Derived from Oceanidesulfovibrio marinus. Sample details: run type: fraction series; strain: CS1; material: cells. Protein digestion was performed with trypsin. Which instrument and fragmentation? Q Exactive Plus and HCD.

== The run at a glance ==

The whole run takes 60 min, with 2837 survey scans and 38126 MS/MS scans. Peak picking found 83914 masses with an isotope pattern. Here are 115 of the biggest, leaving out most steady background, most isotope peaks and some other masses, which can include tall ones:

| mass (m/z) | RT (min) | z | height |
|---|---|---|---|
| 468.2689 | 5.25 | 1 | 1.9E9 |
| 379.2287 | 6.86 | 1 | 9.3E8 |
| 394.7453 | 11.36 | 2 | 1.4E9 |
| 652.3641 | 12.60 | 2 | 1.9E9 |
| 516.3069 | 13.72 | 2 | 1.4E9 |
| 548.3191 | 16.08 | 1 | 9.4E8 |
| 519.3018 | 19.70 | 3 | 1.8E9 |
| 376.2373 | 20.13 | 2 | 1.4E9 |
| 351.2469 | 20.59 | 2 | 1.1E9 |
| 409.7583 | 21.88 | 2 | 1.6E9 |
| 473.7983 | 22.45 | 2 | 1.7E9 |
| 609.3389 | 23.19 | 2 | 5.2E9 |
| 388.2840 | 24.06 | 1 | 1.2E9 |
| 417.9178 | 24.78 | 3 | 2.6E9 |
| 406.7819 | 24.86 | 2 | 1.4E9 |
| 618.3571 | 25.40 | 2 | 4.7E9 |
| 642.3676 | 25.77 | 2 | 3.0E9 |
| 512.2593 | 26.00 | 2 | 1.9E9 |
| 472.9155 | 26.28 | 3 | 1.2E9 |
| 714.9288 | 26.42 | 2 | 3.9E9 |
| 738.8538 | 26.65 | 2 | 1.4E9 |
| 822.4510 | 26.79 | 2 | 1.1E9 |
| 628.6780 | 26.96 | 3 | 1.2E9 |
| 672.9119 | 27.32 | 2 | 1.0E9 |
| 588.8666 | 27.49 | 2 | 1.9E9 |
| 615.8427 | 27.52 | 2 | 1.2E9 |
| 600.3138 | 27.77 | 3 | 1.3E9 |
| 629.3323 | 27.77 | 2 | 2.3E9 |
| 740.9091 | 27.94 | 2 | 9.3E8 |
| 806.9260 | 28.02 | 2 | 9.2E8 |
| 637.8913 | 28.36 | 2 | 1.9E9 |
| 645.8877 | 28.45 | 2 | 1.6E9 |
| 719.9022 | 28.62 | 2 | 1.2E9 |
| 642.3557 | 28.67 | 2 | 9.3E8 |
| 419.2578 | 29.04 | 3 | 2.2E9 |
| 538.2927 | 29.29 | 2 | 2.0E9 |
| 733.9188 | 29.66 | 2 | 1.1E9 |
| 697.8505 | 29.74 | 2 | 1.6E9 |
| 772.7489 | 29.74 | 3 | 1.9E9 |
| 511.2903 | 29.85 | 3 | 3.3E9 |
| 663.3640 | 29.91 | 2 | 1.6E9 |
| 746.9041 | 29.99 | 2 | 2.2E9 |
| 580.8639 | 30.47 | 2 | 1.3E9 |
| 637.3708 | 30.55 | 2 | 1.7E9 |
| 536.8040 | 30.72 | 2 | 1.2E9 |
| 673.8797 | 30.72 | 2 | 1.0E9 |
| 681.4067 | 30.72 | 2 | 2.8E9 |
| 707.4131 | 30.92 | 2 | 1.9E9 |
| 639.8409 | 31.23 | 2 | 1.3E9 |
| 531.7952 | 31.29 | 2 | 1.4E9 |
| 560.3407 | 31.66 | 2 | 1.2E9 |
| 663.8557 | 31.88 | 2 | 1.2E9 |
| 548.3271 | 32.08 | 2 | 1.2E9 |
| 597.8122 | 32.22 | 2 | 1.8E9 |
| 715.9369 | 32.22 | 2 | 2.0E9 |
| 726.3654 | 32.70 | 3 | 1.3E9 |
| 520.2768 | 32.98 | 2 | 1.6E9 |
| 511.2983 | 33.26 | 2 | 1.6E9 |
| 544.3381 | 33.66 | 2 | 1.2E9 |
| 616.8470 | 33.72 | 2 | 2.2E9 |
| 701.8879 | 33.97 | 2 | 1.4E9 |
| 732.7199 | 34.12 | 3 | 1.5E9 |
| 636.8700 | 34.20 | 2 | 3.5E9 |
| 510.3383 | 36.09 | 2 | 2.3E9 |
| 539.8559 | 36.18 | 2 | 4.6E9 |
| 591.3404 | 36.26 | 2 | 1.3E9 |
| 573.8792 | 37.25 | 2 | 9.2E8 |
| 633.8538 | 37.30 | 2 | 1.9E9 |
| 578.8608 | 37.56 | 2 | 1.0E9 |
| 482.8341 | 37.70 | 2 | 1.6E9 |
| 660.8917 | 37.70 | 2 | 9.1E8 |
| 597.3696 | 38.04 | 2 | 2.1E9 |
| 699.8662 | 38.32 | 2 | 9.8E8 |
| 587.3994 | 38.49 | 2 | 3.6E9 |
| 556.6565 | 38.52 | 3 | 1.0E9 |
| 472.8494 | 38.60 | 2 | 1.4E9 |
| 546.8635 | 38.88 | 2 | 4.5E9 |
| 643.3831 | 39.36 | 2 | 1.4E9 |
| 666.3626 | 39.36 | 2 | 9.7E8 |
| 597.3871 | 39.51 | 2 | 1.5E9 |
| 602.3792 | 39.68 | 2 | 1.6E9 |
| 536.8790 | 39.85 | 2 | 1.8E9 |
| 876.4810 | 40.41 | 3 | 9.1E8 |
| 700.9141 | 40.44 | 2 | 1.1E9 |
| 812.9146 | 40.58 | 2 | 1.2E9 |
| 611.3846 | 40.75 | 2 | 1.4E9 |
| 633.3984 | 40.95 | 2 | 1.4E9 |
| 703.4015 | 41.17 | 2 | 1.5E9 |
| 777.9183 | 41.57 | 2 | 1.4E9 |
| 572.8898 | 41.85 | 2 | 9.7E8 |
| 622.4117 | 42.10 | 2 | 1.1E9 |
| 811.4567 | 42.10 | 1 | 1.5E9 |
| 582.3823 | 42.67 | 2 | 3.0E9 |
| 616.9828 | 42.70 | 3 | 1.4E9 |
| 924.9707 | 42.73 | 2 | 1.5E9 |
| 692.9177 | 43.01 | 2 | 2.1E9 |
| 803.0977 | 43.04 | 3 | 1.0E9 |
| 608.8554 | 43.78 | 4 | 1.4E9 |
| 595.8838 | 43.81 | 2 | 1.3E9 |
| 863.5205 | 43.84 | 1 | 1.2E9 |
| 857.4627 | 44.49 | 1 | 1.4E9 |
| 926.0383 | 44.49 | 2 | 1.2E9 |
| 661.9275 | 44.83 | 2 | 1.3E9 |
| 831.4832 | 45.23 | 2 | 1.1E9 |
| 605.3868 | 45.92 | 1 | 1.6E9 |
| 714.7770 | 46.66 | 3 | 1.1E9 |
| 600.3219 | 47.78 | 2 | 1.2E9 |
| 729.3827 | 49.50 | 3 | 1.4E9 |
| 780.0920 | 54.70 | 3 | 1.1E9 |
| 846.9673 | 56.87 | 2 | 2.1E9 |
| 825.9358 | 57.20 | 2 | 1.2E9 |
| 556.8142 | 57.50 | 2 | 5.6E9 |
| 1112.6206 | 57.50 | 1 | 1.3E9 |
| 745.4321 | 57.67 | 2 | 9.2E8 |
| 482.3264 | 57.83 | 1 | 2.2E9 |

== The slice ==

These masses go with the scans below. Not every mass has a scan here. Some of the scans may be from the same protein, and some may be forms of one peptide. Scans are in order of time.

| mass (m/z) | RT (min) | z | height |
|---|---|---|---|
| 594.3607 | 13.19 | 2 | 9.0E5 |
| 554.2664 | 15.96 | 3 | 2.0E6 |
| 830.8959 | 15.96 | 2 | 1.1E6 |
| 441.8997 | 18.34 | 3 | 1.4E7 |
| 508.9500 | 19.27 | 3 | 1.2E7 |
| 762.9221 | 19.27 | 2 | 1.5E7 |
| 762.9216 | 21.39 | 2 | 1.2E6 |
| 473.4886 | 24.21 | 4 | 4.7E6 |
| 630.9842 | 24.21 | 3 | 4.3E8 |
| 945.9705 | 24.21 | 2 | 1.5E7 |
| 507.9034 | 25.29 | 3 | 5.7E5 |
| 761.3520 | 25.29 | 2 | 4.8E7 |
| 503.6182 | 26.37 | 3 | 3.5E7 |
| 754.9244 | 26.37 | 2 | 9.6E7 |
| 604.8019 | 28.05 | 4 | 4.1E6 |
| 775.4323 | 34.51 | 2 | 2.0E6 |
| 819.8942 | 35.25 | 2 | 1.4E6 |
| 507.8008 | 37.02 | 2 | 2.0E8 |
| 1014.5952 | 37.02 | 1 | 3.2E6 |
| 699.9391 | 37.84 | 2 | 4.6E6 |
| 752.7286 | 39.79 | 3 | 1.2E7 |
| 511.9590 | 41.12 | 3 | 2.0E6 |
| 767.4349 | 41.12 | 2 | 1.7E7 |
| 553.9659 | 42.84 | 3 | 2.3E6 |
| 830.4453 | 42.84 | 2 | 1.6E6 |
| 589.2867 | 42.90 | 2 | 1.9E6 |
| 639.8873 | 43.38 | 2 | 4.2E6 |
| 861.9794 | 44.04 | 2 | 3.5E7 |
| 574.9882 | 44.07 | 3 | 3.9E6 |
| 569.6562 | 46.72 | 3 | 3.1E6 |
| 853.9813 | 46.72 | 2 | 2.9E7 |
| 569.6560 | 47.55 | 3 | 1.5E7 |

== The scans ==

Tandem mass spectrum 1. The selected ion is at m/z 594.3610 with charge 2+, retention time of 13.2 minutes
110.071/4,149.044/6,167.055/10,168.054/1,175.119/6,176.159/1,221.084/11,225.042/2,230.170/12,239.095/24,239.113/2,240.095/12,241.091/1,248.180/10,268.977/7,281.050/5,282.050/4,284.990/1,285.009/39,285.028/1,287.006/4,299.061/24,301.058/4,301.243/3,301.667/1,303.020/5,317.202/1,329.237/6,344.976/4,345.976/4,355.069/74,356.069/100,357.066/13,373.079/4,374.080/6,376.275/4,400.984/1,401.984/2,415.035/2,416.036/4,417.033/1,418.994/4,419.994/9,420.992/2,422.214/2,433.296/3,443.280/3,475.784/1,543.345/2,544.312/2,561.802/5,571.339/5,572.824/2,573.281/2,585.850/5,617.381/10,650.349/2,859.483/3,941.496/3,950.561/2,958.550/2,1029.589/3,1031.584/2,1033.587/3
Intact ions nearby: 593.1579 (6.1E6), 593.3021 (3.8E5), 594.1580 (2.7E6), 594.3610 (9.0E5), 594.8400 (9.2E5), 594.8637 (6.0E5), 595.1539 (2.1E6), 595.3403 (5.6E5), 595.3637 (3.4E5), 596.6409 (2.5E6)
Annotated peaks:
y(1) +K[+229.1629]	376.275
y(2) +G	433.296
y(4) +PS	617.381
y(6) +NQ	859.483
b(1) +[+229.1629]-V	329.237
b(2) +N	443.280
b(3) +Q	571.339
a(1)	301.243
a(3)	543.345
precursor-NH3++	585.850
whole tag	230.170
Proposed peptide: [+229.1629]-VNQPSGK[+229.1629] 90%
Source protein: Dissimilatory-type sulfite reductase subunit alpha (dsrA, A0A6P1ZMT0)

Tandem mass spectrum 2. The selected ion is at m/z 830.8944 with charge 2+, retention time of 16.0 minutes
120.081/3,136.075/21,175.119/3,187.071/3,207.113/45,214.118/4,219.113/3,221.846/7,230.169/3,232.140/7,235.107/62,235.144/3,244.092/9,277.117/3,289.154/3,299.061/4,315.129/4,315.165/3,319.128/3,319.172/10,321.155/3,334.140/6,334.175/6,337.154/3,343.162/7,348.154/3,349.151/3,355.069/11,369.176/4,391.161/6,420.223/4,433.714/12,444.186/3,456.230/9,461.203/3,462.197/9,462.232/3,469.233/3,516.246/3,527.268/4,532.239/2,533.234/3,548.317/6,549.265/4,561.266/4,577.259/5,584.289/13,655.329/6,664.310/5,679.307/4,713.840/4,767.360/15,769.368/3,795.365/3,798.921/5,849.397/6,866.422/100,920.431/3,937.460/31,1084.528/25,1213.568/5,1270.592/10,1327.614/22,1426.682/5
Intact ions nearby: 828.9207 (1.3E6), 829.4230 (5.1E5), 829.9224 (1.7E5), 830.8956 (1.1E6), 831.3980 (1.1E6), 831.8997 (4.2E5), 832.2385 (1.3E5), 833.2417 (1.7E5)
Annotated peaks:
y(1) +R	175.119
y(2) +G	232.140
y(3) +S	319.172
y(4) +H	456.230
y(5) +A	527.268
y(6) +G	584.289
y(7) +A	655.329
y(8) +N	769.368
y(9) +P	866.422
y(9)++	433.714
y(10) +A	937.460
y(10)++	469.233
y(11) +F	1084.528
y(12) +E	1213.568
y(13) +G	1270.592
y(14) +G	1327.614
y(14)++	664.310
y(15) +V	1426.682
y(15)++	713.840
b(2) +AY	235.107
b(3) +V	334.175
b(6) +GGE	577.259
b(8) +FA	795.365
y(9)-NH3	849.397
y(10)-NH3	920.431
a(2)	207.113
a(6)	549.265
int GE	187.071
int VGG	214.118
int FA	219.113
int GGE	244.092
int EF	277.117
int GEF	334.140
int VGGE	343.162
int EFA	348.154
int GGEF	391.161
immonium F	120.081
immonium Y	136.075
Proposed peptide: AYVGGEFAPNAGAHSGR 99%
Source protein: Dissimilatory-type sulfite reductase subunit alpha (dsrA, A0A6P1ZMT0)

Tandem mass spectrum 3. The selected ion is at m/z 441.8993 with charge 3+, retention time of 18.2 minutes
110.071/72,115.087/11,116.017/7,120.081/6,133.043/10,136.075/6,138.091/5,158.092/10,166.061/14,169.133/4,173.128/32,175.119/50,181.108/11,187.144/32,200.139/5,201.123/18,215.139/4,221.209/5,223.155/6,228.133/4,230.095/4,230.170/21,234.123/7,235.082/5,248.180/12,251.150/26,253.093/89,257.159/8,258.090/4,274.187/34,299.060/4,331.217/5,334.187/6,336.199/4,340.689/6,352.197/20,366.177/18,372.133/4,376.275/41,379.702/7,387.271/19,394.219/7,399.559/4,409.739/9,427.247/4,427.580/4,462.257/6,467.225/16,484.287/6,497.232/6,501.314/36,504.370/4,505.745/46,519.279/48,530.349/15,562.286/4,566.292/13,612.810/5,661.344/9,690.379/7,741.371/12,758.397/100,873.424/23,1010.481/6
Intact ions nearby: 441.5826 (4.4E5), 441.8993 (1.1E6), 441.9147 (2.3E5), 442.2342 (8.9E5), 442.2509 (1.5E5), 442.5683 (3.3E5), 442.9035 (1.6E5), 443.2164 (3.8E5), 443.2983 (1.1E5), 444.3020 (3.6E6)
Annotated peaks:
y(1) +R	175.119
y(4) +DYL	566.292
b(4)	758.397
b(5) +D	873.424
y(1)-NH3	158.092
immonium Y	136.075
whole tag	230.170
Proposed peptide: [+229.1629]-YYTTDYLR 40%
Source protein: Dissimilatory-type sulfite reductase subunit alpha (dsrA, A0A6P1ZMT0), if the peptide is right

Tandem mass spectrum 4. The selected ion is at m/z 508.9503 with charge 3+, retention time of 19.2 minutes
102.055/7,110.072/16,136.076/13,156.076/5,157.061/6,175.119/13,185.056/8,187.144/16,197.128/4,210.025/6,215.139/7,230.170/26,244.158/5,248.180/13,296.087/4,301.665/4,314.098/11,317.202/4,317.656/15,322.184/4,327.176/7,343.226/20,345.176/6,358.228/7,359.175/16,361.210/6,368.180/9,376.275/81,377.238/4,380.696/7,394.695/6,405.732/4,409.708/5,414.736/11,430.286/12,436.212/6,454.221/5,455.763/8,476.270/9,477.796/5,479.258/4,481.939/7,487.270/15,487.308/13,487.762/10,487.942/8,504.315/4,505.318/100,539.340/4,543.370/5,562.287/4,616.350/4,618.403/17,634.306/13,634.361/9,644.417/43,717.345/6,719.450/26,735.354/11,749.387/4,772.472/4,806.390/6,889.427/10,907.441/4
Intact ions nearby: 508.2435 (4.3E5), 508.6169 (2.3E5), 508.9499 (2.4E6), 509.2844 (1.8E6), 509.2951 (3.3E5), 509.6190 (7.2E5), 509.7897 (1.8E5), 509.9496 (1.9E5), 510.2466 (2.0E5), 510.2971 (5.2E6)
Annotated peaks:
y(1) +K[+229.1629]	376.275
y(2) +E	505.318
y(3) +I	618.403
y(4) +T	719.450
b(1) +[+229.1629]-Q	358.228
b(2) +E	487.270
b(3) +M[+15.9949]	634.306
b(4) +T	735.354
b(5) +A	806.390
b(6) +T	907.441
y(2)-H2O	487.308
y(2)-H2O++	244.158
y(5)-H2O	772.472
b(4)-H2O	717.345
b(6)-H2O	889.427
int TI-CO	187.144
int TI-H2O	197.128
int TI	215.139
immonium E	102.055
whole tag	230.170
Proposed peptide: [+229.1629]-QEM[+15.9949]TATIEK[+229.1629] 99%
Source protein: Uncharacterized protein (E8L03_10300, A0ABX6NFF3)

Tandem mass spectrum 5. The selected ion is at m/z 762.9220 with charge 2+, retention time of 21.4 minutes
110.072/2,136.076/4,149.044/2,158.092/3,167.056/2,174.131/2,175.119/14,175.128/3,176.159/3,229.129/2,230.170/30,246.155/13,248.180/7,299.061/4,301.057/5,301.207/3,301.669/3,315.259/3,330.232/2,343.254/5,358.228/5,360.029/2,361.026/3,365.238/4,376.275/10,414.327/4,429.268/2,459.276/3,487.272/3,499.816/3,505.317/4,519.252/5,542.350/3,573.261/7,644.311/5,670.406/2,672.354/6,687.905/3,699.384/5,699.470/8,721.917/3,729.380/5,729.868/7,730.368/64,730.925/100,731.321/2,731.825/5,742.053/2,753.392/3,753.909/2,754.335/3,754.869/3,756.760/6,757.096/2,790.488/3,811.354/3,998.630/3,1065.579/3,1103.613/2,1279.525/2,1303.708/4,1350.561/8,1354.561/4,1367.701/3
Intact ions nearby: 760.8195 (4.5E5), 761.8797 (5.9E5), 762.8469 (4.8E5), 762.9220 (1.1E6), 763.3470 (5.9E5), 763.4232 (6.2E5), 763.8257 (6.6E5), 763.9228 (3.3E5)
Same neutral mass as scan 4, in a different charge state, but 2 min later. The peaks in common include scan 4's b(1), b(2), y(1) and y(2).
Annotated peaks:
y(1) +K[+229.1629]	376.275
y(2) +E	505.317
y(5) +ATI	790.488
b(1) +[+229.1629]-Q	358.228
b(2) +E	487.272
y(8)-CH4SO	1103.613
a(1)	330.232
a(2)	459.276
precursor-CH4SO++	730.925
precursor-H2O++	753.909
whole tag	230.170
Proposed peptide: [+229.1629]-QEM[+15.9949]TATIEK[+229.1629] 90%
Source protein: Uncharacterized protein (E8L03_10300, A0ABX6NFF3)

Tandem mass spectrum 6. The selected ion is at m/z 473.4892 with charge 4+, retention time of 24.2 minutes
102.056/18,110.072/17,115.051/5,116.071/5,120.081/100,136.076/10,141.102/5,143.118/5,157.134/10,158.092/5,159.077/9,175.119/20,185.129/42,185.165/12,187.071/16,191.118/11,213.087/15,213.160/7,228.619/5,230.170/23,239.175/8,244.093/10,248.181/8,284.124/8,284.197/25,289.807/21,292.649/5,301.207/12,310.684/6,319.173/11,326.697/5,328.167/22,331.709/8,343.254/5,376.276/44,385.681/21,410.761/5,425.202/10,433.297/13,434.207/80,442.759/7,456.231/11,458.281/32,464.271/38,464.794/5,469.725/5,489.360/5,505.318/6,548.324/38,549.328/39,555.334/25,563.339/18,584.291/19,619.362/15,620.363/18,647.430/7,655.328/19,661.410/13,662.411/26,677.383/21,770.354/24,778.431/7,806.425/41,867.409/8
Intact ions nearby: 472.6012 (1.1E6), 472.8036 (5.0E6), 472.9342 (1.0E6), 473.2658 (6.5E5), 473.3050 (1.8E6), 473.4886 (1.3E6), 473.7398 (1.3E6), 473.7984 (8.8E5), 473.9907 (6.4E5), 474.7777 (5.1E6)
Against scan 2, this peptide measures about 230.15 Da heavier. The peaks in common include that scan's y(1), y(3), y(4), y(6) and y(7).
Annotated peaks:
y(1) +R	175.119
y(3) +SG	319.173
y(4) +H	456.231
y(4)++	228.619
y(6) +GA	584.291
y(6)++	292.649
y(7) +A	655.328
y(7)++	328.167
y(8) +N[+0.9840]	770.354
y(8)++	385.681
y(9) +P	867.409
y(9)++	434.207
y(9)+++	289.807
y(10)++ +A	469.725
b(1) +[+229.1629]-A	301.207
b(2) +Y	464.271
b(3) +V	563.339
b(4) +G	620.363
b(5) +G	677.383
b(6) +E	806.425
y(1)-NH3	158.092
y(9)-H2O++	425.202
a(6)	778.431
int GG	115.051
int GE-CO	159.077
int GE	187.071
int PN[+0.9840]	213.087
int GGE	244.093
int APN[+0.9840]	284.124
immonium E	102.056
immonium H	110.072
immonium F	120.081
immonium Y	136.076
whole tag	230.170
Proposed peptide: [+229.1629]-AYVGGEFAPN[+0.9840]AGAHSGR 99%
Source protein: Dissimilatory-type sulfite reductase subunit alpha (dsrA, A0A6P1ZMT0)

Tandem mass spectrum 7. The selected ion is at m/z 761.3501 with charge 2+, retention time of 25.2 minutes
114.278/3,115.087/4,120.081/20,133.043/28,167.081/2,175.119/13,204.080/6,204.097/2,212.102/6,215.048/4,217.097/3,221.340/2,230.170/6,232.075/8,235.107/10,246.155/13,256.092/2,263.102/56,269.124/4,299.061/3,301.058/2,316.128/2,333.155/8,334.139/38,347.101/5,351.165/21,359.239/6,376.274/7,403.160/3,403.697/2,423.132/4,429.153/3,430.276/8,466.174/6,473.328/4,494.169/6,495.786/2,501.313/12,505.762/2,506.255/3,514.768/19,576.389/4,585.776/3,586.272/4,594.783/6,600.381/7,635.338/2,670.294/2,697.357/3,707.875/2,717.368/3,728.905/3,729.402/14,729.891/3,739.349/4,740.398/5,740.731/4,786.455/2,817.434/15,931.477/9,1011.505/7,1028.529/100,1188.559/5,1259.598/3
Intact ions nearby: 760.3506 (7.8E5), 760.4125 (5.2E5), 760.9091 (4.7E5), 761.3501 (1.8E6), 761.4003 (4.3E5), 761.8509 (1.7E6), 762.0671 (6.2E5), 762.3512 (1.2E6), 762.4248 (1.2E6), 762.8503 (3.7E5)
Annotated peaks:
y(1) +R	175.119
y(2) +A	246.155
y(3) +I	359.239
y(4) +A	430.276
y(5) +A	501.313
y(6) +V	600.381
y(8) +GC[+57.0215]	817.434
y(9) +N	931.477
y(10) +P	1028.529
y(10)++	514.768
y(11) +C[+57.0215]	1188.559
y(11)++	594.783
y(12) +A	1259.598
b(2) +FD	263.102
b(3) +A	334.139
b(4) +C[+57.0215]	494.169
y(10)-NH3	1011.505
y(10)-NH3++	506.255
y(11)-NH3++	586.272
b(3)-H2O	316.128
a(2)	235.107
a(4)	466.174
int AC[+57.0215]-CO	204.080
int PN	212.102
int AC[+57.0215]	232.075
int PNG	269.124
int DAC[+57.0215]	347.101
int C[+57.0215]PNG	429.153
immonium F	120.081
immonium C(cam)	133.043
Proposed peptide: FDAC[+57.0215]PNGC[+57.0215]VAAIAR 99%
Source protein: Dissimilatory-type sulfite reductase subunit alpha (dsrA, A0A6P1ZMT0)

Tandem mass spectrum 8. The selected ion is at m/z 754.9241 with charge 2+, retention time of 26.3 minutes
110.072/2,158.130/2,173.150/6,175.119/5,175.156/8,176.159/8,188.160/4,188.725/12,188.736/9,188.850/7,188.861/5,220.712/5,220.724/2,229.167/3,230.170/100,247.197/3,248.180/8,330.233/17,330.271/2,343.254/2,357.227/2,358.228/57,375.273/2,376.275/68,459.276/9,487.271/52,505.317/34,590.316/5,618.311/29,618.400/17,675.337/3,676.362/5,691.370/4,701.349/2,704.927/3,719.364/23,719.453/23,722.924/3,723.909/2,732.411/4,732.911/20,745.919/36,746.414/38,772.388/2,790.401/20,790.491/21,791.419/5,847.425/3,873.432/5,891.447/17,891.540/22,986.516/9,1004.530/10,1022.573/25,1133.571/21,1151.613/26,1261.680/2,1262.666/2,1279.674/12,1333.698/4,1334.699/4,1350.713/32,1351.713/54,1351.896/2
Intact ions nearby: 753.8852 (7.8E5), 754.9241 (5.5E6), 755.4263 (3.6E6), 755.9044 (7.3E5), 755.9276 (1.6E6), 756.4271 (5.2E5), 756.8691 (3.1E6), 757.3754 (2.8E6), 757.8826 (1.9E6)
Compared with scan 4, the neutral mass is about 16.00 Da lighter. The peaks in common include that scan's b(1), b(2), y(1), y(2), y(3) and y(4). Shifted by that mass: that scan's b(3) to 618.311, b(4) to 719.364, b(5) to 790.401, b(6) to 891.447.
Annotated peaks:
y(1) +K[+229.1629]	376.275
y(2) +E	505.317
y(3) +I	618.400
y(4) +T	719.453
y(5) +A	790.491
y(6) +T	891.540
y(7) +M	1022.573
y(8) +E	1151.613
b(1) +[+229.1629]-Q	358.228
b(2) +E	487.271
b(3) +M	618.311
b(4) +T	719.364
b(5) +A	790.401
b(6) +T	891.447
b(7) +I	1004.530
b(8) +E	1133.571
b(4)-H2O	701.349
b(5)-H2O	772.388
b(6)-H2O	873.432
b(7)-H2O	986.516
a(1)	330.233
a(2)	459.276
a(3)	590.316
precursor-H2O++	745.919
precursor-NH3++	746.414
whole tag	230.170
Proposed peptide: [+229.1629]-QEMTATIEK[+229.1629] 99%
Source protein: Uncharacterized protein (E8L03_10300, A0ABX6NFF3)

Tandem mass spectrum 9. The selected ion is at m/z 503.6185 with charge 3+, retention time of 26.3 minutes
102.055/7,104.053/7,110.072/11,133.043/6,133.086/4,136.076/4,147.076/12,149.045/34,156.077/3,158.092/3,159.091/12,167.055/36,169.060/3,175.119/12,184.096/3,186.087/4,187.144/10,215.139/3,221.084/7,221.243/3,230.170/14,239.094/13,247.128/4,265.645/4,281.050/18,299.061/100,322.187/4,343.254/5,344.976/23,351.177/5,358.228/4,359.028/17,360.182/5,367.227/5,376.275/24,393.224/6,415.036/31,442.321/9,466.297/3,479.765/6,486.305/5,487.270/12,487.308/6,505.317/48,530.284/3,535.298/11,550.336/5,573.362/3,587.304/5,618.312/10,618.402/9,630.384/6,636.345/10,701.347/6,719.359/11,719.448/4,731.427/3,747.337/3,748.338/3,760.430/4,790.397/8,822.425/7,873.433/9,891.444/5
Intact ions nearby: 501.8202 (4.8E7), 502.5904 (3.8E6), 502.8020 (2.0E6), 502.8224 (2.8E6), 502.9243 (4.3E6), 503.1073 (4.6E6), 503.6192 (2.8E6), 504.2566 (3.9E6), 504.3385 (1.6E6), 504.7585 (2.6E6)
The same neutral mass as scan 8, at another charge and at about the same time. Recurring here: that scan's b(3), b(4), b(5), b(6), y(1), y(2), y(3) and y(4).
Annotated peaks:
y(1) +K[+229.1629]	376.275
y(2) +E	505.317
y(3) +I	618.402
y(4) +T	719.448
b(1) +[+229.1629]-Q	358.228
b(2) +E	487.270
b(3) +M	618.312
b(4) +T	719.359
b(5) +A	790.397
b(6) +T	891.444
y(2)-H2O	487.308
b(4)-H2O	701.347
b(6)-H2O	873.433
immonium E	102.055
immonium M	104.053
whole tag	230.170
Proposed peptide: [+229.1629]-QEMTATIEK[+229.1629] 99%
Source protein: Uncharacterized protein (E8L03_10300, A0ABX6NFF3)
Likely co-fragmented peptide: [+229.1629]-IVMGEC[+57.0215]GHAFR (3+), giving y(1) 175.119, y(2) 322.187, y(3) 393.224, b(2) 442.321, y(4) 530.284, b(3) 573.362, y(5) 587.304, b(4) 630.384, y(6) 747.337

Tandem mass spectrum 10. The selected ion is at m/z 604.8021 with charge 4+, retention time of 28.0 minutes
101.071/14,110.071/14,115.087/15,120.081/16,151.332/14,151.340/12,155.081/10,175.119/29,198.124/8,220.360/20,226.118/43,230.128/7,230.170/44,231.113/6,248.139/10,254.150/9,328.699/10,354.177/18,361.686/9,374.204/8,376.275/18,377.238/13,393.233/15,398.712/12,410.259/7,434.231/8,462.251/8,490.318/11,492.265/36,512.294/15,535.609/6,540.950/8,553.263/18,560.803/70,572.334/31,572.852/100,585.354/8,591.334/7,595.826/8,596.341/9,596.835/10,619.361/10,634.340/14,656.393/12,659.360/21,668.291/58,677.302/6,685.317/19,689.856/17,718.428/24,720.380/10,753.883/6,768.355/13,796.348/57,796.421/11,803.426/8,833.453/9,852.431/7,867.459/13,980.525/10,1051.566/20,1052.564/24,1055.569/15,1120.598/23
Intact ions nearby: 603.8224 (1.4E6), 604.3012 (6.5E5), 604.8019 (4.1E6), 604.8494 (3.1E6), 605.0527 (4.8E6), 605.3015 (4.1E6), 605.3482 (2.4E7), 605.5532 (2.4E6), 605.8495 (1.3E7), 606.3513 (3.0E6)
Annotated peaks:
y(1) +R	175.119
y(4) +HTV	512.294
y(5) +F	659.360
y(6) +H	796.421
y(6)++	398.712
y(7) +A	867.459
y(7)++	434.231
y(10) +PGV	1120.598
y(10)++	560.803
y(10)+++	374.204
y(11)++ +F	634.340
y(14)+++ +PQQ	540.950
b(1) +[+229.1629]-Y	393.233
b(2) +C[+57.0215]	553.263
b(3) +D	668.291
b(4) +Q	796.348
y(4)-NH3++	248.139
y(12)-NH3++	689.856
y(13)-NH3++	753.883
a(4)	768.355
int PGV	254.150
int QPQ	354.177
immonium Q	101.071
immonium H	110.071
immonium F	120.081
whole tag	230.170
Proposed peptide: [+229.1629]-YC[+57.0215]DQPQQFPGVAHFHTVR 99%
Source protein: Dissimilatory-type sulfite reductase subunit alpha (dsrA, A0A6P1ZMT0)

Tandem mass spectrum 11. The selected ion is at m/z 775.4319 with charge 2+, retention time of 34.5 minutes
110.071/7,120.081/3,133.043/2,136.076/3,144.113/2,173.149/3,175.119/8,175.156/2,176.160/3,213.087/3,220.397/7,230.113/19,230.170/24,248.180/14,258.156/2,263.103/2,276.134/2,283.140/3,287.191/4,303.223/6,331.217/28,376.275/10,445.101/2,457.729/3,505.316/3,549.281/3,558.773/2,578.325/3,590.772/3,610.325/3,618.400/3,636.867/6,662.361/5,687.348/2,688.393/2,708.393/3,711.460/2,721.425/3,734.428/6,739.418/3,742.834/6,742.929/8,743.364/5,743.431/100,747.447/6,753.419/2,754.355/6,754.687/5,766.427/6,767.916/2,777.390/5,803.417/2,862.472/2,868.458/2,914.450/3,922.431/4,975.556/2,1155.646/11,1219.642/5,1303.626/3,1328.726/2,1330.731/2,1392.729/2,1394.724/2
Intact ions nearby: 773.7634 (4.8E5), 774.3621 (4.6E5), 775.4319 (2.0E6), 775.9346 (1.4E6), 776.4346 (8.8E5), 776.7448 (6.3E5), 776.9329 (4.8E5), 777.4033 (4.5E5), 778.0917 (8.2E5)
Annotated peaks:
y(1) +K[+229.1629]	376.275
y(2) +E	505.316
y(3) +L	618.400
y(4) +E	747.447
y(5) +D	862.472
y(6) +L	975.556
y(8) +PM[+15.9949]	1219.642
y(8)++	610.325
b(1) +[+229.1629]-T	331.217
b(4) +PM[+15.9949]L	688.393
b(5) +D	803.417
y(8)-CH4SO	1155.646
y(8)-CH4SO++	578.325
b(5)-CH4SO	739.418
b(6)-CH4SO	868.458
b(6)-H2O	914.450
a(1)	303.223
precursor-CH4SO++	743.431
precursor-H2O++	766.427
whole tag	230.170
Proposed peptide: [+229.1629]-TPM[+15.9949]LDELEK[+229.1629] 98%
Source protein: Dissimilatory-type sulfite reductase subunit alpha (dsrA, A0A6P1ZMT0)

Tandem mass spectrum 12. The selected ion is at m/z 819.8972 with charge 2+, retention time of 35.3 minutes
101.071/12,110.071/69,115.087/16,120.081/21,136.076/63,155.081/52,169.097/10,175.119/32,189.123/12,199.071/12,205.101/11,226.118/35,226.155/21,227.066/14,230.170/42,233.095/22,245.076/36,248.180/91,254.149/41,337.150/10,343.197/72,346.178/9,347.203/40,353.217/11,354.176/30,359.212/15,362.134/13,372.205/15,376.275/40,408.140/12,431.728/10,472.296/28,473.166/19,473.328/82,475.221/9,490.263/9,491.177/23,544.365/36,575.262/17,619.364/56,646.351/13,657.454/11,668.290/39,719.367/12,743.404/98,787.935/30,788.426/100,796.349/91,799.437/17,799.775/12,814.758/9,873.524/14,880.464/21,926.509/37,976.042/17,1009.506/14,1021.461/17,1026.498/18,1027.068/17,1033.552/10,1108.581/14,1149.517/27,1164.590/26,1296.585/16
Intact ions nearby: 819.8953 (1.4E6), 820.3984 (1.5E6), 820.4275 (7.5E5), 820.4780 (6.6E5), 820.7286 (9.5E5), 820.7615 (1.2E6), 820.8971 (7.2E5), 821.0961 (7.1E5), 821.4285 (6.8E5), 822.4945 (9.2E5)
Compared with scan 10, this peptide measures about 777.40 Da lighter. Shared peaks include that scan's b(3) and b(4). Moved by the same mass: scan 10's y(10) to 343.197 (y(4) here).
Annotated peaks:
y(2) +VA	189.123
y(4) +PG	343.197
y(5) +F	490.263
b(3) +[+229.1629]-YC[+57.0215]D	668.290
b(4) +Q	796.349
b(6) +PQ	1021.461
b(7) +Q	1149.517
b(8) +F	1296.585
immonium Q	101.071
immonium F	120.081
immonium Y	136.076
whole tag	230.170
Proposed peptide: [+229.1629]-YC[+57.0215]DQPQQFPGVA 99%
Source protein: Dissimilatory-type sulfite reductase subunit alpha (dsrA, A0A6P1ZMT0)

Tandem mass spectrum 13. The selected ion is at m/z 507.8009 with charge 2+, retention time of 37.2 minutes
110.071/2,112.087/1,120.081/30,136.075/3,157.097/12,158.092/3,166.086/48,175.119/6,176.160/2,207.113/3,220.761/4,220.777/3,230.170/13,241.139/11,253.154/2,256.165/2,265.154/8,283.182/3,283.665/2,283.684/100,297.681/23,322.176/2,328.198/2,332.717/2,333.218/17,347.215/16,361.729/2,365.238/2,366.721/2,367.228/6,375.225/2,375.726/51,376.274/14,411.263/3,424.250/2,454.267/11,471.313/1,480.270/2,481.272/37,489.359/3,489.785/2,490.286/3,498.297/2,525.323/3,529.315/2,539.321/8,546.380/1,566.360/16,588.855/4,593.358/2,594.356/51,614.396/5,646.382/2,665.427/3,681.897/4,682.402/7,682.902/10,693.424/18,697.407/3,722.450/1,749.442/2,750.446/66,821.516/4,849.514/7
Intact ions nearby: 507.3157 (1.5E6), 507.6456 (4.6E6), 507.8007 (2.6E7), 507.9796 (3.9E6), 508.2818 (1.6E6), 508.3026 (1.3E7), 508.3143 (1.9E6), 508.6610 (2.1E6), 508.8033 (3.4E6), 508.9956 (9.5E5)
Annotated peaks:
y(1) +F	166.086
y(2) +V	265.154
y(3) +G	322.176
b(1) +[+229.1629]-H	367.228
b(2) +G	424.250
b(3) +G	481.272
b(4) +I	594.356
b(4)++	297.681
b(5) +V	693.424
b(5)++	347.215
b(6) +G	750.446
b(6)++	375.726
b(7) +V	849.514
b(6)-H2O++	366.721
a(4)	566.360
a(5)	665.427
a(6)	722.450
a(7)	821.516
int VG	157.097
int VGV	256.165
immonium H	110.071
immonium F	120.081
whole tag	230.170
Proposed peptide: [+229.1629]-HGGIVGVF 99%
Source protein: Dissimilatory-type sulfite reductase subunit alpha (dsrA, A0A6P1ZMT0)

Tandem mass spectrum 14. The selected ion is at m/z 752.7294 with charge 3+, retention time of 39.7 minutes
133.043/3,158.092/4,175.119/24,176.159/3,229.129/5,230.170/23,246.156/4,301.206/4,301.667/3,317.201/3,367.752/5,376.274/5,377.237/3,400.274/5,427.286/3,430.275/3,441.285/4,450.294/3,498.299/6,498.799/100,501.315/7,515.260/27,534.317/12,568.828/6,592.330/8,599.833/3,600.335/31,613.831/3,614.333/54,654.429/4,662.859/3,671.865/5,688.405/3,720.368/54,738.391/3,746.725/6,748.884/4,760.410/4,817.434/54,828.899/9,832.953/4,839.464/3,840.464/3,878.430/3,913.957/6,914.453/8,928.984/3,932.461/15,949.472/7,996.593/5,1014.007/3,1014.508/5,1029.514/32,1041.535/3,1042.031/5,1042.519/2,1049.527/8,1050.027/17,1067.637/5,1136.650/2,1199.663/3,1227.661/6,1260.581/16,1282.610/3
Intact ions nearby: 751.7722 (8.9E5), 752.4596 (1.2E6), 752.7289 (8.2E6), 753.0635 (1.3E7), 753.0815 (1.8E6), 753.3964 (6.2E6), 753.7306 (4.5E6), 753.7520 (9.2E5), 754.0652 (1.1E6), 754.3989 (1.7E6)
Relative to scan 7, the neutral mass is about 734.48 Da heavier. Recurring here: scan 7's y(1), y(2), y(4), y(5) and y(8).
Annotated peaks:
y(1) +R	175.119
y(2) +A	246.156
y(4) +AI	430.275
y(5) +A	501.315
y(7) +C[+57.0215]V	760.410
y(8) +G	817.434
y(9) +N[+0.9840]	932.461
y(10) +P	1029.514
y(10)++	515.260
y(12) +AC[+57.0215]	1260.581
b(1) +[+229.1629]-F	377.237
b(2)++ +K[+229.1629]	367.752
b(3)++ +F	441.285
b(4) +D	996.593
b(4)++	498.799
b(5) +A	1067.637
b(5)++	534.317
b(6) +C[+57.0215]	1227.661
b(6)++	614.333
b(7)++ +P	662.859
b(8)++ +N[+0.9840]	720.368
b(9)++ +G	748.884
b(10)++ +C[+57.0215]	828.899
b(11)++ +V	878.430
b(12)++ +A	913.957
b(13)++ +A	949.472
b(15)++ +IA	1041.535
y(1)-NH3	158.092
y(2)-NH3	229.129
a(6)	1199.663
precursor-H2O+++	746.725
immonium C(cam)	133.043
whole tag	230.170
b(12)++ isotope	914.453
b(15)++ isotope	1042.031
Proposed peptide: [+229.1629]-FK[+229.1629]FDAC[+57.0215]PN[+0.9840]GC[+57.0215]VAAIAR 99%
Source protein: Dissimilatory-type sulfite reductase subunit alpha (dsrA, A0A6P1ZMT0)

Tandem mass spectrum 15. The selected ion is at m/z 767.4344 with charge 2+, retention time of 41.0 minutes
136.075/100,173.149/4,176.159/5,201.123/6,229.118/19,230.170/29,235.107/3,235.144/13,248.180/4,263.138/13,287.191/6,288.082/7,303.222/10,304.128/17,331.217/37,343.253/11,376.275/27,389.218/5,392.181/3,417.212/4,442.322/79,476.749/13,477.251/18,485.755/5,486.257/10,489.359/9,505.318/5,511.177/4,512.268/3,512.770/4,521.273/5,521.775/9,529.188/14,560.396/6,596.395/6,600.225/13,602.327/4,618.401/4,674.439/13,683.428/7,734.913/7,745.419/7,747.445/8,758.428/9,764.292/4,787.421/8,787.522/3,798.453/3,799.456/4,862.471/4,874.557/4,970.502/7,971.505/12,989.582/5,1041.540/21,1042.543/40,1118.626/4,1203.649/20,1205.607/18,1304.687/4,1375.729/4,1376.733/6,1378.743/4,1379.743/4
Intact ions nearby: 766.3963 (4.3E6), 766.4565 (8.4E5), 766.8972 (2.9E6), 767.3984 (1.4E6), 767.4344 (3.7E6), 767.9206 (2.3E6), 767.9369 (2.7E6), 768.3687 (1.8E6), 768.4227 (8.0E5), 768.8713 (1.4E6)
Against scan 11, this peptide measures about 16.00 Da lighter. The peaks in common include scan 11's b(1), y(1), y(2), y(3), y(4) and y(5). Moved by the same mass, divided by the ion's charge: scan 11's b(5) to 787.421, y(8) to 1203.649, y(8)++ to 602.327.
Annotated peaks:
y(1) +K[+229.1629]	376.275
y(2) +E	505.318
y(3) +L	618.401
y(4) +E	747.445
y(5) +D	862.471
y(8) +PML	1203.649
y(8)++	602.327
b(1) +[+229.1629]-T	331.217
b(5)	787.421
a(1)	303.222
precursor-H2O++	758.428
whole tag	230.170
Proposed peptide: [+229.1629]-TPMLDELEK[+229.1629] 99%
Source protein: Dissimilatory-type sulfite reductase subunit alpha (dsrA, A0A6P1ZMT0)

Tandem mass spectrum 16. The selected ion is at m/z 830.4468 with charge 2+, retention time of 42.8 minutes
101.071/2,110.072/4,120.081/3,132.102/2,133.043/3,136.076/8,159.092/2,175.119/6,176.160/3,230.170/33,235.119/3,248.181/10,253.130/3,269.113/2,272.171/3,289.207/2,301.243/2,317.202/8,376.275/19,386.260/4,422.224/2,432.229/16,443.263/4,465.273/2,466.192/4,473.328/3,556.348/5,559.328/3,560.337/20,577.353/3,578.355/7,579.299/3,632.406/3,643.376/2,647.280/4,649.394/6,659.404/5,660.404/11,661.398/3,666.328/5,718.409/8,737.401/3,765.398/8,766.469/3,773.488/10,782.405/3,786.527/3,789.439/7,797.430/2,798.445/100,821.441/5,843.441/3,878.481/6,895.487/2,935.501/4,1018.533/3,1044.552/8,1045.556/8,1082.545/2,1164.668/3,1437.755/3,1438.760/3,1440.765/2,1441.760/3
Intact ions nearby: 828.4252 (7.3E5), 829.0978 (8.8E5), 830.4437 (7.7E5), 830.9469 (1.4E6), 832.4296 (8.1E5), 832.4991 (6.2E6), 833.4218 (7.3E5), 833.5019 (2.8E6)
Annotated peaks:
y(1) +K[+229.1629]	376.275
y(2) +W[+15.9949]	578.355
y(4) +GM[+15.9949]	782.405
y(5) +I	895.487
b(1) +[+229.1629]-S	317.202
b(2) +D	432.229
b(3) +F	579.299
b(4) +S	666.328
b(5) +V	765.398
b(6) +I	878.481
b(7) +G	935.501
b(8) +M[+15.9949]	1082.545
y(2)-H2O	560.337
y(4)-CH4SO	718.409
y(8)-CH4SO	1164.668
b(8)-CH4SO	1018.533
a(1)	289.207
a(5)	737.401
precursor-CH4SO++	798.445
precursor-H2O++	821.441
immonium F	120.081
immonium W	159.092
whole tag	230.170
Proposed peptide: [+229.1629]-SDFSVIGM[+15.9949]W[+15.9949]K[+229.1629] 90%
Source protein: Dissimilatory-type sulfite reductase subunit alpha (dsrA, A0A6P1ZMT0)

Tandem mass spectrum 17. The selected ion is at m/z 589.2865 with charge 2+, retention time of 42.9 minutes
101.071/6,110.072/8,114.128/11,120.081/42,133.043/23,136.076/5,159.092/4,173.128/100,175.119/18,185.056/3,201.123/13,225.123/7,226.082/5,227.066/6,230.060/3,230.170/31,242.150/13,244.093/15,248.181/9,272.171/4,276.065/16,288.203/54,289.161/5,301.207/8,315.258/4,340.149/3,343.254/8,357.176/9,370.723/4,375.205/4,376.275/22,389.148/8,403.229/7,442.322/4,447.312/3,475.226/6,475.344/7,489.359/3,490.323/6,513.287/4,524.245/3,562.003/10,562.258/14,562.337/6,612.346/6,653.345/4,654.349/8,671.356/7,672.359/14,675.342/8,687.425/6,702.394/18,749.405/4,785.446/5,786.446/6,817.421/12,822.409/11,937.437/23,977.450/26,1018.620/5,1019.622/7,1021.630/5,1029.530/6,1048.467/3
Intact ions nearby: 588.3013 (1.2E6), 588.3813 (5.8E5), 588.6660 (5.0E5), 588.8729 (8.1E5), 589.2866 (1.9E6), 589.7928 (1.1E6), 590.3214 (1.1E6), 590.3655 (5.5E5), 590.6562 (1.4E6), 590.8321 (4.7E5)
Annotated peaks:
y(1) +R	175.119
y(2) +L	288.203
y(3) +D	403.229
y(5) +LW	702.394
y(6) +D	817.421
y(7) +C[+57.0215]	977.450
b(2) +SI	201.123
a(2)	173.128
int IC[+57.0215]D	389.148
immonium C(cam)	133.043
immonium W	159.092
Proposed peptide: SIC[+57.0215]DLWDLR 99%
Source protein: Dissimilatory-type sulfite reductase subunit alpha (dsrA, A0A6P1ZMT0)

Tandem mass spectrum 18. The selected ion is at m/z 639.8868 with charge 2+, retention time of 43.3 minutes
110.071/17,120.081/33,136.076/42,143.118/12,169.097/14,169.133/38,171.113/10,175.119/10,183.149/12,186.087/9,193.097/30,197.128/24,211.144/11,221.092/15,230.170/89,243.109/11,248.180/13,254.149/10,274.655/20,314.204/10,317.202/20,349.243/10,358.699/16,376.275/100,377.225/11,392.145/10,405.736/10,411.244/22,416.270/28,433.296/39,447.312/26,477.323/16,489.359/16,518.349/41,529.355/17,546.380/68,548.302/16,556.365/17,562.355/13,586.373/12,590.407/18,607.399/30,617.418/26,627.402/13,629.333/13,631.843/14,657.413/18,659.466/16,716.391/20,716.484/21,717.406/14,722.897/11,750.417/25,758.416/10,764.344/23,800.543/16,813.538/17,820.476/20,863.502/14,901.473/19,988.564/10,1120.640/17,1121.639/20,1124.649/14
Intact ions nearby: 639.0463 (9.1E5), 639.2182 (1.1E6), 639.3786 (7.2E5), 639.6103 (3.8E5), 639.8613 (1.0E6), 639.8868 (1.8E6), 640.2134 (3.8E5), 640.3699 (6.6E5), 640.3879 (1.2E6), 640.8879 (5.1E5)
Annotated peaks:
y(1) +K[+229.1629]	376.275
y(2) +W	562.355
y(4) +GM	750.417
y(5) +I	863.502
b(1) +[+229.1629]-S	317.202
b(2) +V	416.270
b(3) +I	529.355
b(4) +G	586.373
whole tag	230.170
Proposed peptide: [+229.1629]-SVIGMWK[+229.1629] 99%
Source protein: Dissimilatory-type sulfite reductase subunit alpha (dsrA, A0A6P1ZMT0)

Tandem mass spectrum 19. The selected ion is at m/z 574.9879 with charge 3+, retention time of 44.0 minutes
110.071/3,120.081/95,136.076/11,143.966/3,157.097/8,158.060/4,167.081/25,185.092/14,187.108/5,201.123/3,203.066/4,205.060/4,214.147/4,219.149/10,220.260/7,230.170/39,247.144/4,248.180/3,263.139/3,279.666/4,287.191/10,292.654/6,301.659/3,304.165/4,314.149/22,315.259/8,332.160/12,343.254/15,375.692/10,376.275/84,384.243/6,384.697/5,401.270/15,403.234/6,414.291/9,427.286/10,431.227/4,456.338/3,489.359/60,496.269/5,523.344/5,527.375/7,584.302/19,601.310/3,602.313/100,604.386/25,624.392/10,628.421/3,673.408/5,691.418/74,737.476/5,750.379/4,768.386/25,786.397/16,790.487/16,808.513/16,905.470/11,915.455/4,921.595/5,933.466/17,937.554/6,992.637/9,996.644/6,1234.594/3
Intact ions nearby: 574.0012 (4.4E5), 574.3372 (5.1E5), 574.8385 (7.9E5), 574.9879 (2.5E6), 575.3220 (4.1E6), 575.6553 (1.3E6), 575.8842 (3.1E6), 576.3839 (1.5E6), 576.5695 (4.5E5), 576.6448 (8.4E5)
Annotated peaks:
y(1) +K[+229.1629]	376.275
y(2) +I	489.359
y(3) +D	604.386
y(4) +S	691.418
y(5) +V	790.487
y(6) +F	937.554
b(1) +[+229.1629]-G	287.191
b(2) +P	384.243
b(3) +W[+31.9898]	602.313
b(5) +PS	786.397
b(6) +F	933.466
b(9) +VSD	1234.594
y(4)-H2O	673.408
b(3)-H2O	584.302
b(5)-H2O	768.386
b(6)-H2O	915.455
a(6)	905.470
int PS-CO	157.097
int PS-H2O	167.081
int PS	185.092
int VS	187.108
int SD	203.066
int FV-CO	219.149
int FV	247.144
int PSF-H2O	314.149
int PSF	332.160
int PSFV	431.227
immonium F	120.081
whole tag	230.170
Proposed peptide: [+229.1629]-GPW[+31.9898]PSFVSDIK[+229.1629] 90%
Source protein: Dissimilatory-type sulfite reductase subunit alpha (dsrA, A0A6P1ZMT0)

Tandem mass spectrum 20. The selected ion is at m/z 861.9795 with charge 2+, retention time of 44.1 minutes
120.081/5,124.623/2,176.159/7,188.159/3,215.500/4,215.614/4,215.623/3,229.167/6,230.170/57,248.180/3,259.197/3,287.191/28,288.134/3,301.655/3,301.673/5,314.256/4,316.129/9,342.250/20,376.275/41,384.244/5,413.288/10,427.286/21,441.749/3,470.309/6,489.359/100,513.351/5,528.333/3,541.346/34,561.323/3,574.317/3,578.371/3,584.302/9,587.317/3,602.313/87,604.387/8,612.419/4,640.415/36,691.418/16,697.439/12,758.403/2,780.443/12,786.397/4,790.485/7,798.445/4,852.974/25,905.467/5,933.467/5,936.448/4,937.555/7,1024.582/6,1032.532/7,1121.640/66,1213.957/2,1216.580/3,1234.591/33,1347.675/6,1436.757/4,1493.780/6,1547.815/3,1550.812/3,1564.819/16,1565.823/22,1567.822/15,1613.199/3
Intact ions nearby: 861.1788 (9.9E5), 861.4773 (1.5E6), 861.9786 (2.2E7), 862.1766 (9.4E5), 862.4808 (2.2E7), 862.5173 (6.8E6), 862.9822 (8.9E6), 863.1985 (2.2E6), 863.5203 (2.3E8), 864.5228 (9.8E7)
The same neutral mass as scan 19, in a different charge state and at about the same time. Shared peaks include that scan's b(6), b(9), y(1), y(2), y(3), y(4), y(5) and y(6).
Annotated peaks:
y(1) +K[+229.1629]	376.275
y(2) +I	489.359
y(3) +D	604.387
y(4) +S	691.418
y(5) +V	790.485
y(6) +F	937.555
y(7) +S	1024.582
y(8) +P	1121.640
y(8)++	561.323
y(10) +PW[+31.9898]	1436.757
b(1) +[+229.1629]-G	287.191
b(2) +P	384.244
b(3) +W[+31.9898]	602.313
b(5) +PS	786.397
b(6) +F	933.467
b(7) +V	1032.532
b(9) +SD	1234.591
b(10) +I	1347.675
b(3)-H2O	584.302
b(9)-H2O	1216.580
a(1)	259.197
a(3)	574.317
a(5)	758.403
a(6)	905.467
precursor-H2O++	852.974
int PW[+31.9898]-CO	288.134
int PW[+31.9898]	316.129
immonium F	120.081
whole tag	230.170
Proposed peptide: [+229.1629]-GPW[+31.9898]PSFVSDIK[+229.1629] 90%
Source protein: Dissimilatory-type sulfite reductase subunit alpha (dsrA, A0A6P1ZMT0)

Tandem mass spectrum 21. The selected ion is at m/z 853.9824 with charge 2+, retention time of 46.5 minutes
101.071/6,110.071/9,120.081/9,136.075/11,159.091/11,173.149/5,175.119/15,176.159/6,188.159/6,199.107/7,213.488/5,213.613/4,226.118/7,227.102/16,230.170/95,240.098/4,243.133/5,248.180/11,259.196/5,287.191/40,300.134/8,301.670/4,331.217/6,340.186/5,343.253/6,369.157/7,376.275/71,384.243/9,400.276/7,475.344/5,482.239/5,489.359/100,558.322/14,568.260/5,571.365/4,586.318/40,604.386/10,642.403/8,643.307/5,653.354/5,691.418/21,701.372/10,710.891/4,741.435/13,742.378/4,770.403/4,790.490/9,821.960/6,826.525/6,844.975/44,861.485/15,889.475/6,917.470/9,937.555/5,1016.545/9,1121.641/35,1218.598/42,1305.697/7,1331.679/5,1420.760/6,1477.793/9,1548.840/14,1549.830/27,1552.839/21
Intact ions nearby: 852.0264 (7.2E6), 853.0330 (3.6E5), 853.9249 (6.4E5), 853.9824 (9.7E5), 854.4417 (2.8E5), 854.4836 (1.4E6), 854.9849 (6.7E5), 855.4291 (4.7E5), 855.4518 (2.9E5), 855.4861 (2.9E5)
Compared with scan 19, this peptide measures about 15.99 Da lighter. The peaks in common include that scan's b(1), b(2), y(1), y(2), y(3), y(4), y(5) and y(6). Moved by the same mass: that scan's b(3) to 586.318, b(5) to 770.403, b(6) to 917.470, b(9) to 1218.598.
Annotated peaks:
y(1) +K[+229.1629]	376.275
y(2) +I	489.359
y(3) +D	604.386
y(4) +S	691.418
y(5) +V	790.490
y(6) +F	937.555
y(8) +PS	1121.641
y(10) +PW[+15.9949]	1420.760
y(10)++	710.891
b(1) +[+229.1629]-G	287.191
b(2) +P	384.243
b(3) +W[+15.9949]	586.318
b(5) +PS	770.403
b(6) +F	917.470
b(7) +V	1016.545
b(9) +SD	1218.598
b(10) +I	1331.679
y(9)-H2O	1305.697
y(9)-H2O++	653.354
a(1)	259.196
a(3)	558.322
a(6)	889.475
precursor-H2O++	844.975
int PW[+15.9949]	300.134
immonium F	120.081
immonium W	159.091
whole tag	230.170
Proposed peptide: [+229.1629]-GPW[+15.9949]PSFVSDIK[+229.1629] 75%
Source protein: Dissimilatory-type sulfite reductase subunit alpha (dsrA, A0A6P1ZMT0), if the peptide is right

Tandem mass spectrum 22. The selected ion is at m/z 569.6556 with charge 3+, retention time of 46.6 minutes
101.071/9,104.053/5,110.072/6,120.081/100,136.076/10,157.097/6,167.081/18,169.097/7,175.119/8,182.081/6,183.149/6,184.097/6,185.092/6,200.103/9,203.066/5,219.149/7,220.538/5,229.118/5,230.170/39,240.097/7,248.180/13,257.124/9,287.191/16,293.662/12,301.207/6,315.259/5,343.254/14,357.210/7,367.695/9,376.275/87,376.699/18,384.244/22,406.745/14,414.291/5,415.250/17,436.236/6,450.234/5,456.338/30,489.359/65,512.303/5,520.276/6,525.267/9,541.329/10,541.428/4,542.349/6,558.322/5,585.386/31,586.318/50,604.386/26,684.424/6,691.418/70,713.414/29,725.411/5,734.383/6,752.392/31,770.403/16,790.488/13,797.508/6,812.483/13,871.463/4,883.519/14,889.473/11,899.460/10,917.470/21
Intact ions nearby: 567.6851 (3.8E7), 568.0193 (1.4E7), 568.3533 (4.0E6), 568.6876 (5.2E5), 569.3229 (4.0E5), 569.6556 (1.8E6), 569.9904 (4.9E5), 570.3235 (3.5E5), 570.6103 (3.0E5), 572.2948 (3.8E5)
Against scan 19, the neutral mass is about 16.00 Da lighter. The peaks in common include that scan's b(1), b(2), y(1), y(2), y(3), y(4) and y(5). Moved by the same mass: that scan's b(3) to 586.318, b(5) to 770.403, b(6) to 917.470.
Annotated peaks:
y(1) +K[+229.1629]	376.275
y(2) +I	489.359
y(3) +D	604.386
y(4) +S	691.418
y(5) +V	790.488
b(1) +[+229.1629]-G	287.191
b(2) +P	384.244
b(3) +W[+15.9949]	586.318
b(5) +PS	770.403
b(6) +F	917.470
b(5)-H2O	752.392
b(6)-H2O	899.460
a(3)	558.322
a(6)	889.473
int PS-CO	157.097
int PS-H2O	167.081
int PS	185.092
int SD	203.066
int DI	229.118
immonium F	120.081
whole tag	230.170
Proposed peptide: [+229.1629]-GPW[+15.9949]PSFVSDIK[+229.1629] 75%
Source protein: Dissimilatory-type sulfite reductase subunit alpha (dsrA, A0A6P1ZMT0), if the peptide is right

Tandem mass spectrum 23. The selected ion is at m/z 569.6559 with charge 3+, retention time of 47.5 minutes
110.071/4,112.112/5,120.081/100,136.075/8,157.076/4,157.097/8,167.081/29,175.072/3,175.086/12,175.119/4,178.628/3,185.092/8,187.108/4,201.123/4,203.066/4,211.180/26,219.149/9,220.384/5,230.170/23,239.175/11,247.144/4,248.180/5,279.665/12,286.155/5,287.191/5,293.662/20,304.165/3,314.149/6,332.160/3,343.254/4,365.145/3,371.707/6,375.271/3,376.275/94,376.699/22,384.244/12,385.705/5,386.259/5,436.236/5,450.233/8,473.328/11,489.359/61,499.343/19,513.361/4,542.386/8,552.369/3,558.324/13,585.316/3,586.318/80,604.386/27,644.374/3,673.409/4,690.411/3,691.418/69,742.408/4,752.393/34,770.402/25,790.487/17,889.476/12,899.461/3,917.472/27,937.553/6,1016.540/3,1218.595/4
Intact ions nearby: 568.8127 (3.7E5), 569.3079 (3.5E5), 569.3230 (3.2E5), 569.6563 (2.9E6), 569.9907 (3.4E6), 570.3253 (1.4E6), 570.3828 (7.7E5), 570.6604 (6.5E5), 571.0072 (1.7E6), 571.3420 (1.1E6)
Against scan 19, the neutral mass is about 16.00 Da lighter. The peaks in common include that scan's b(1), b(2), y(1), y(2), y(3), y(4), y(5) and y(6). Shifted by that mass: scan 19's b(3) to 586.318, b(5) to 770.402, b(6) to 917.472, b(9) to 1218.595.
Annotated peaks:
y(1) +K[+229.1629]	376.275
y(2) +I	489.359
y(3) +D	604.386
y(4) +S	691.418
y(5) +V	790.487
y(6) +F	937.553
b(1) +[+229.1629]-G	287.191
b(2) +P	384.244
b(3) +W[+15.9949]	586.318
b(5) +PS	770.402
b(6) +F	917.472
b(7) +V	1016.540
b(9) +SD	1218.595
y(4)-H2O	673.409
b(5)-H2O	752.393
b(6)-H2O	899.461
a(3)	558.324
a(5)	742.408
a(6)	889.476
int PS-CO	157.097
int PS-H2O	167.081
int SD-CO	175.072
int PS	185.092
int VS	187.108
int SD	203.066
int FV-CO	219.149
int FV	247.144
int PSF-H2O	314.149
int PSF	332.160
immonium F	120.081
whole tag	230.170
Proposed peptide: [+229.1629]-GPW[+15.9949]PSFVSDIK[+229.1629] 75%
Source protein: Dissimilatory-type sulfite reductase subunit alpha (dsrA, A0A6P1ZMT0), if the peptide is right

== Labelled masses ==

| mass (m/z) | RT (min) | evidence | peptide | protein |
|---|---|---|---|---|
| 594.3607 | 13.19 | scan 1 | [+229.1629]-VNQPSGK[+229.1629] | dsrA |
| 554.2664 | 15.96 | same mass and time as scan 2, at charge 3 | AYVGGEFAPNAGAHSGR | dsrA |
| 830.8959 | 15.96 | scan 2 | AYVGGEFAPNAGAHSGR | dsrA |
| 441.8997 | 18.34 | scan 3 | [+229.1629]-YYTTDYLR (only a guess) | dsrA, if the peptide is right |
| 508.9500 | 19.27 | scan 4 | [+229.1629]-QEM[+15.9949]TATIEK[+229.1629] | Uncharacterized protein (A0ABX6NFF3) |
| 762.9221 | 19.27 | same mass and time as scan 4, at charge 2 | [+229.1629]-QEM[+15.9949]TATIEK[+229.1629] | Uncharacterized protein (A0ABX6NFF3) |
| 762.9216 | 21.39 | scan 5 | [+229.1629]-QEM[+15.9949]TATIEK[+229.1629] | Uncharacterized protein (A0ABX6NFF3) |
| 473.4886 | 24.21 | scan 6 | [+229.1629]-AYVGGEFAPN[+0.9840]AGAHSGR | dsrA |
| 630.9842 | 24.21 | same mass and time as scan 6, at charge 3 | [+229.1629]-AYVGGEFAPN[+0.9840]AGAHSGR | dsrA |
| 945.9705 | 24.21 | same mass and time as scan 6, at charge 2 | [+229.1629]-AYVGGEFAPN[+0.9840]AGAHSGR | dsrA |
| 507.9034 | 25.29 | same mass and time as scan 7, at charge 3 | FDAC[+57.0215]PNGC[+57.0215]VAAIAR | dsrA |
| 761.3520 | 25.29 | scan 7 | FDAC[+57.0215]PNGC[+57.0215]VAAIAR | dsrA |
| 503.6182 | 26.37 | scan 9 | [+229.1629]-QEMTATIEK[+229.1629] | Uncharacterized protein (A0ABX6NFF3) |
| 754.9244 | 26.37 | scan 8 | [+229.1629]-QEMTATIEK[+229.1629] | Uncharacterized protein (A0ABX6NFF3) |
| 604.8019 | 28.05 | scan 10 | [+229.1629]-YC[+57.0215]DQPQQFPGVAHFHTVR | dsrA |
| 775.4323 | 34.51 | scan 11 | [+229.1629]-TPM[+15.9949]LDELEK[+229.1629] | dsrA |
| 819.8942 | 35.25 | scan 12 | [+229.1629]-YC[+57.0215]DQPQQFPGVA | dsrA |
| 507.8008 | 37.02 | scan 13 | [+229.1629]-HGGIVGVF | dsrA |
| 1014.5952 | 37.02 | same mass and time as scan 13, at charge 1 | [+229.1629]-HGGIVGVF | dsrA |
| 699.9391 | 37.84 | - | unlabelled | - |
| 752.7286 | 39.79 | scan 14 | [+229.1629]-FK[+229.1629]FDAC[+57.0215]PN[+0.9840]GC[+57.0215]VAAIAR | dsrA |
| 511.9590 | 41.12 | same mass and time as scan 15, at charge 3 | [+229.1629]-TPMLDELEK[+229.1629] | dsrA |
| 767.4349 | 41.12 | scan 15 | [+229.1629]-TPMLDELEK[+229.1629] | dsrA |
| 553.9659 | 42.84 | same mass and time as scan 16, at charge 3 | [+229.1629]-SDFSVIGM[+15.9949]W[+15.9949]K[+229.1629] | dsrA |
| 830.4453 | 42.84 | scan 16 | [+229.1629]-SDFSVIGM[+15.9949]W[+15.9949]K[+229.1629] | dsrA |
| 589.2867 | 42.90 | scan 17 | SIC[+57.0215]DLWDLR | dsrA |
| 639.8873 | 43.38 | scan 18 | [+229.1629]-SVIGMWK[+229.1629] | dsrA |
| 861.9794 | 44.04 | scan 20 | [+229.1629]-GPW[+31.9898]PSFVSDIK[+229.1629] | dsrA |
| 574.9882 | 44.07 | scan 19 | [+229.1629]-GPW[+31.9898]PSFVSDIK[+229.1629] | dsrA |
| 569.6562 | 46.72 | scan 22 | [+229.1629]-GPW[+15.9949]PSFVSDIK[+229.1629] (uncertain) | dsrA, if the peptide is right |
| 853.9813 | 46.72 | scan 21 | [+229.1629]-GPW[+15.9949]PSFVSDIK[+229.1629] (uncertain) | dsrA, if the peptide is right |
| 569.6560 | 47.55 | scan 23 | [+229.1629]-GPW[+15.9949]PSFVSDIK[+229.1629] (uncertain) | dsrA, if the peptide is right |

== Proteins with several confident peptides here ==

- Scans 1, 2, 6, 7, 10, 11, 12, 13, 14, 15, 16, 17, 18, 19 and 20: 12 peptides of Dissimilatory-type sulfite reductase subunit alpha (dsrA, A0A6P1ZMT0). These scans cover residues 6-25, 67-74, 84-108, 117-125, 216-241 and 253-269 of its 437 residues. Scans 3, 21, 22 and 23 may belong here too.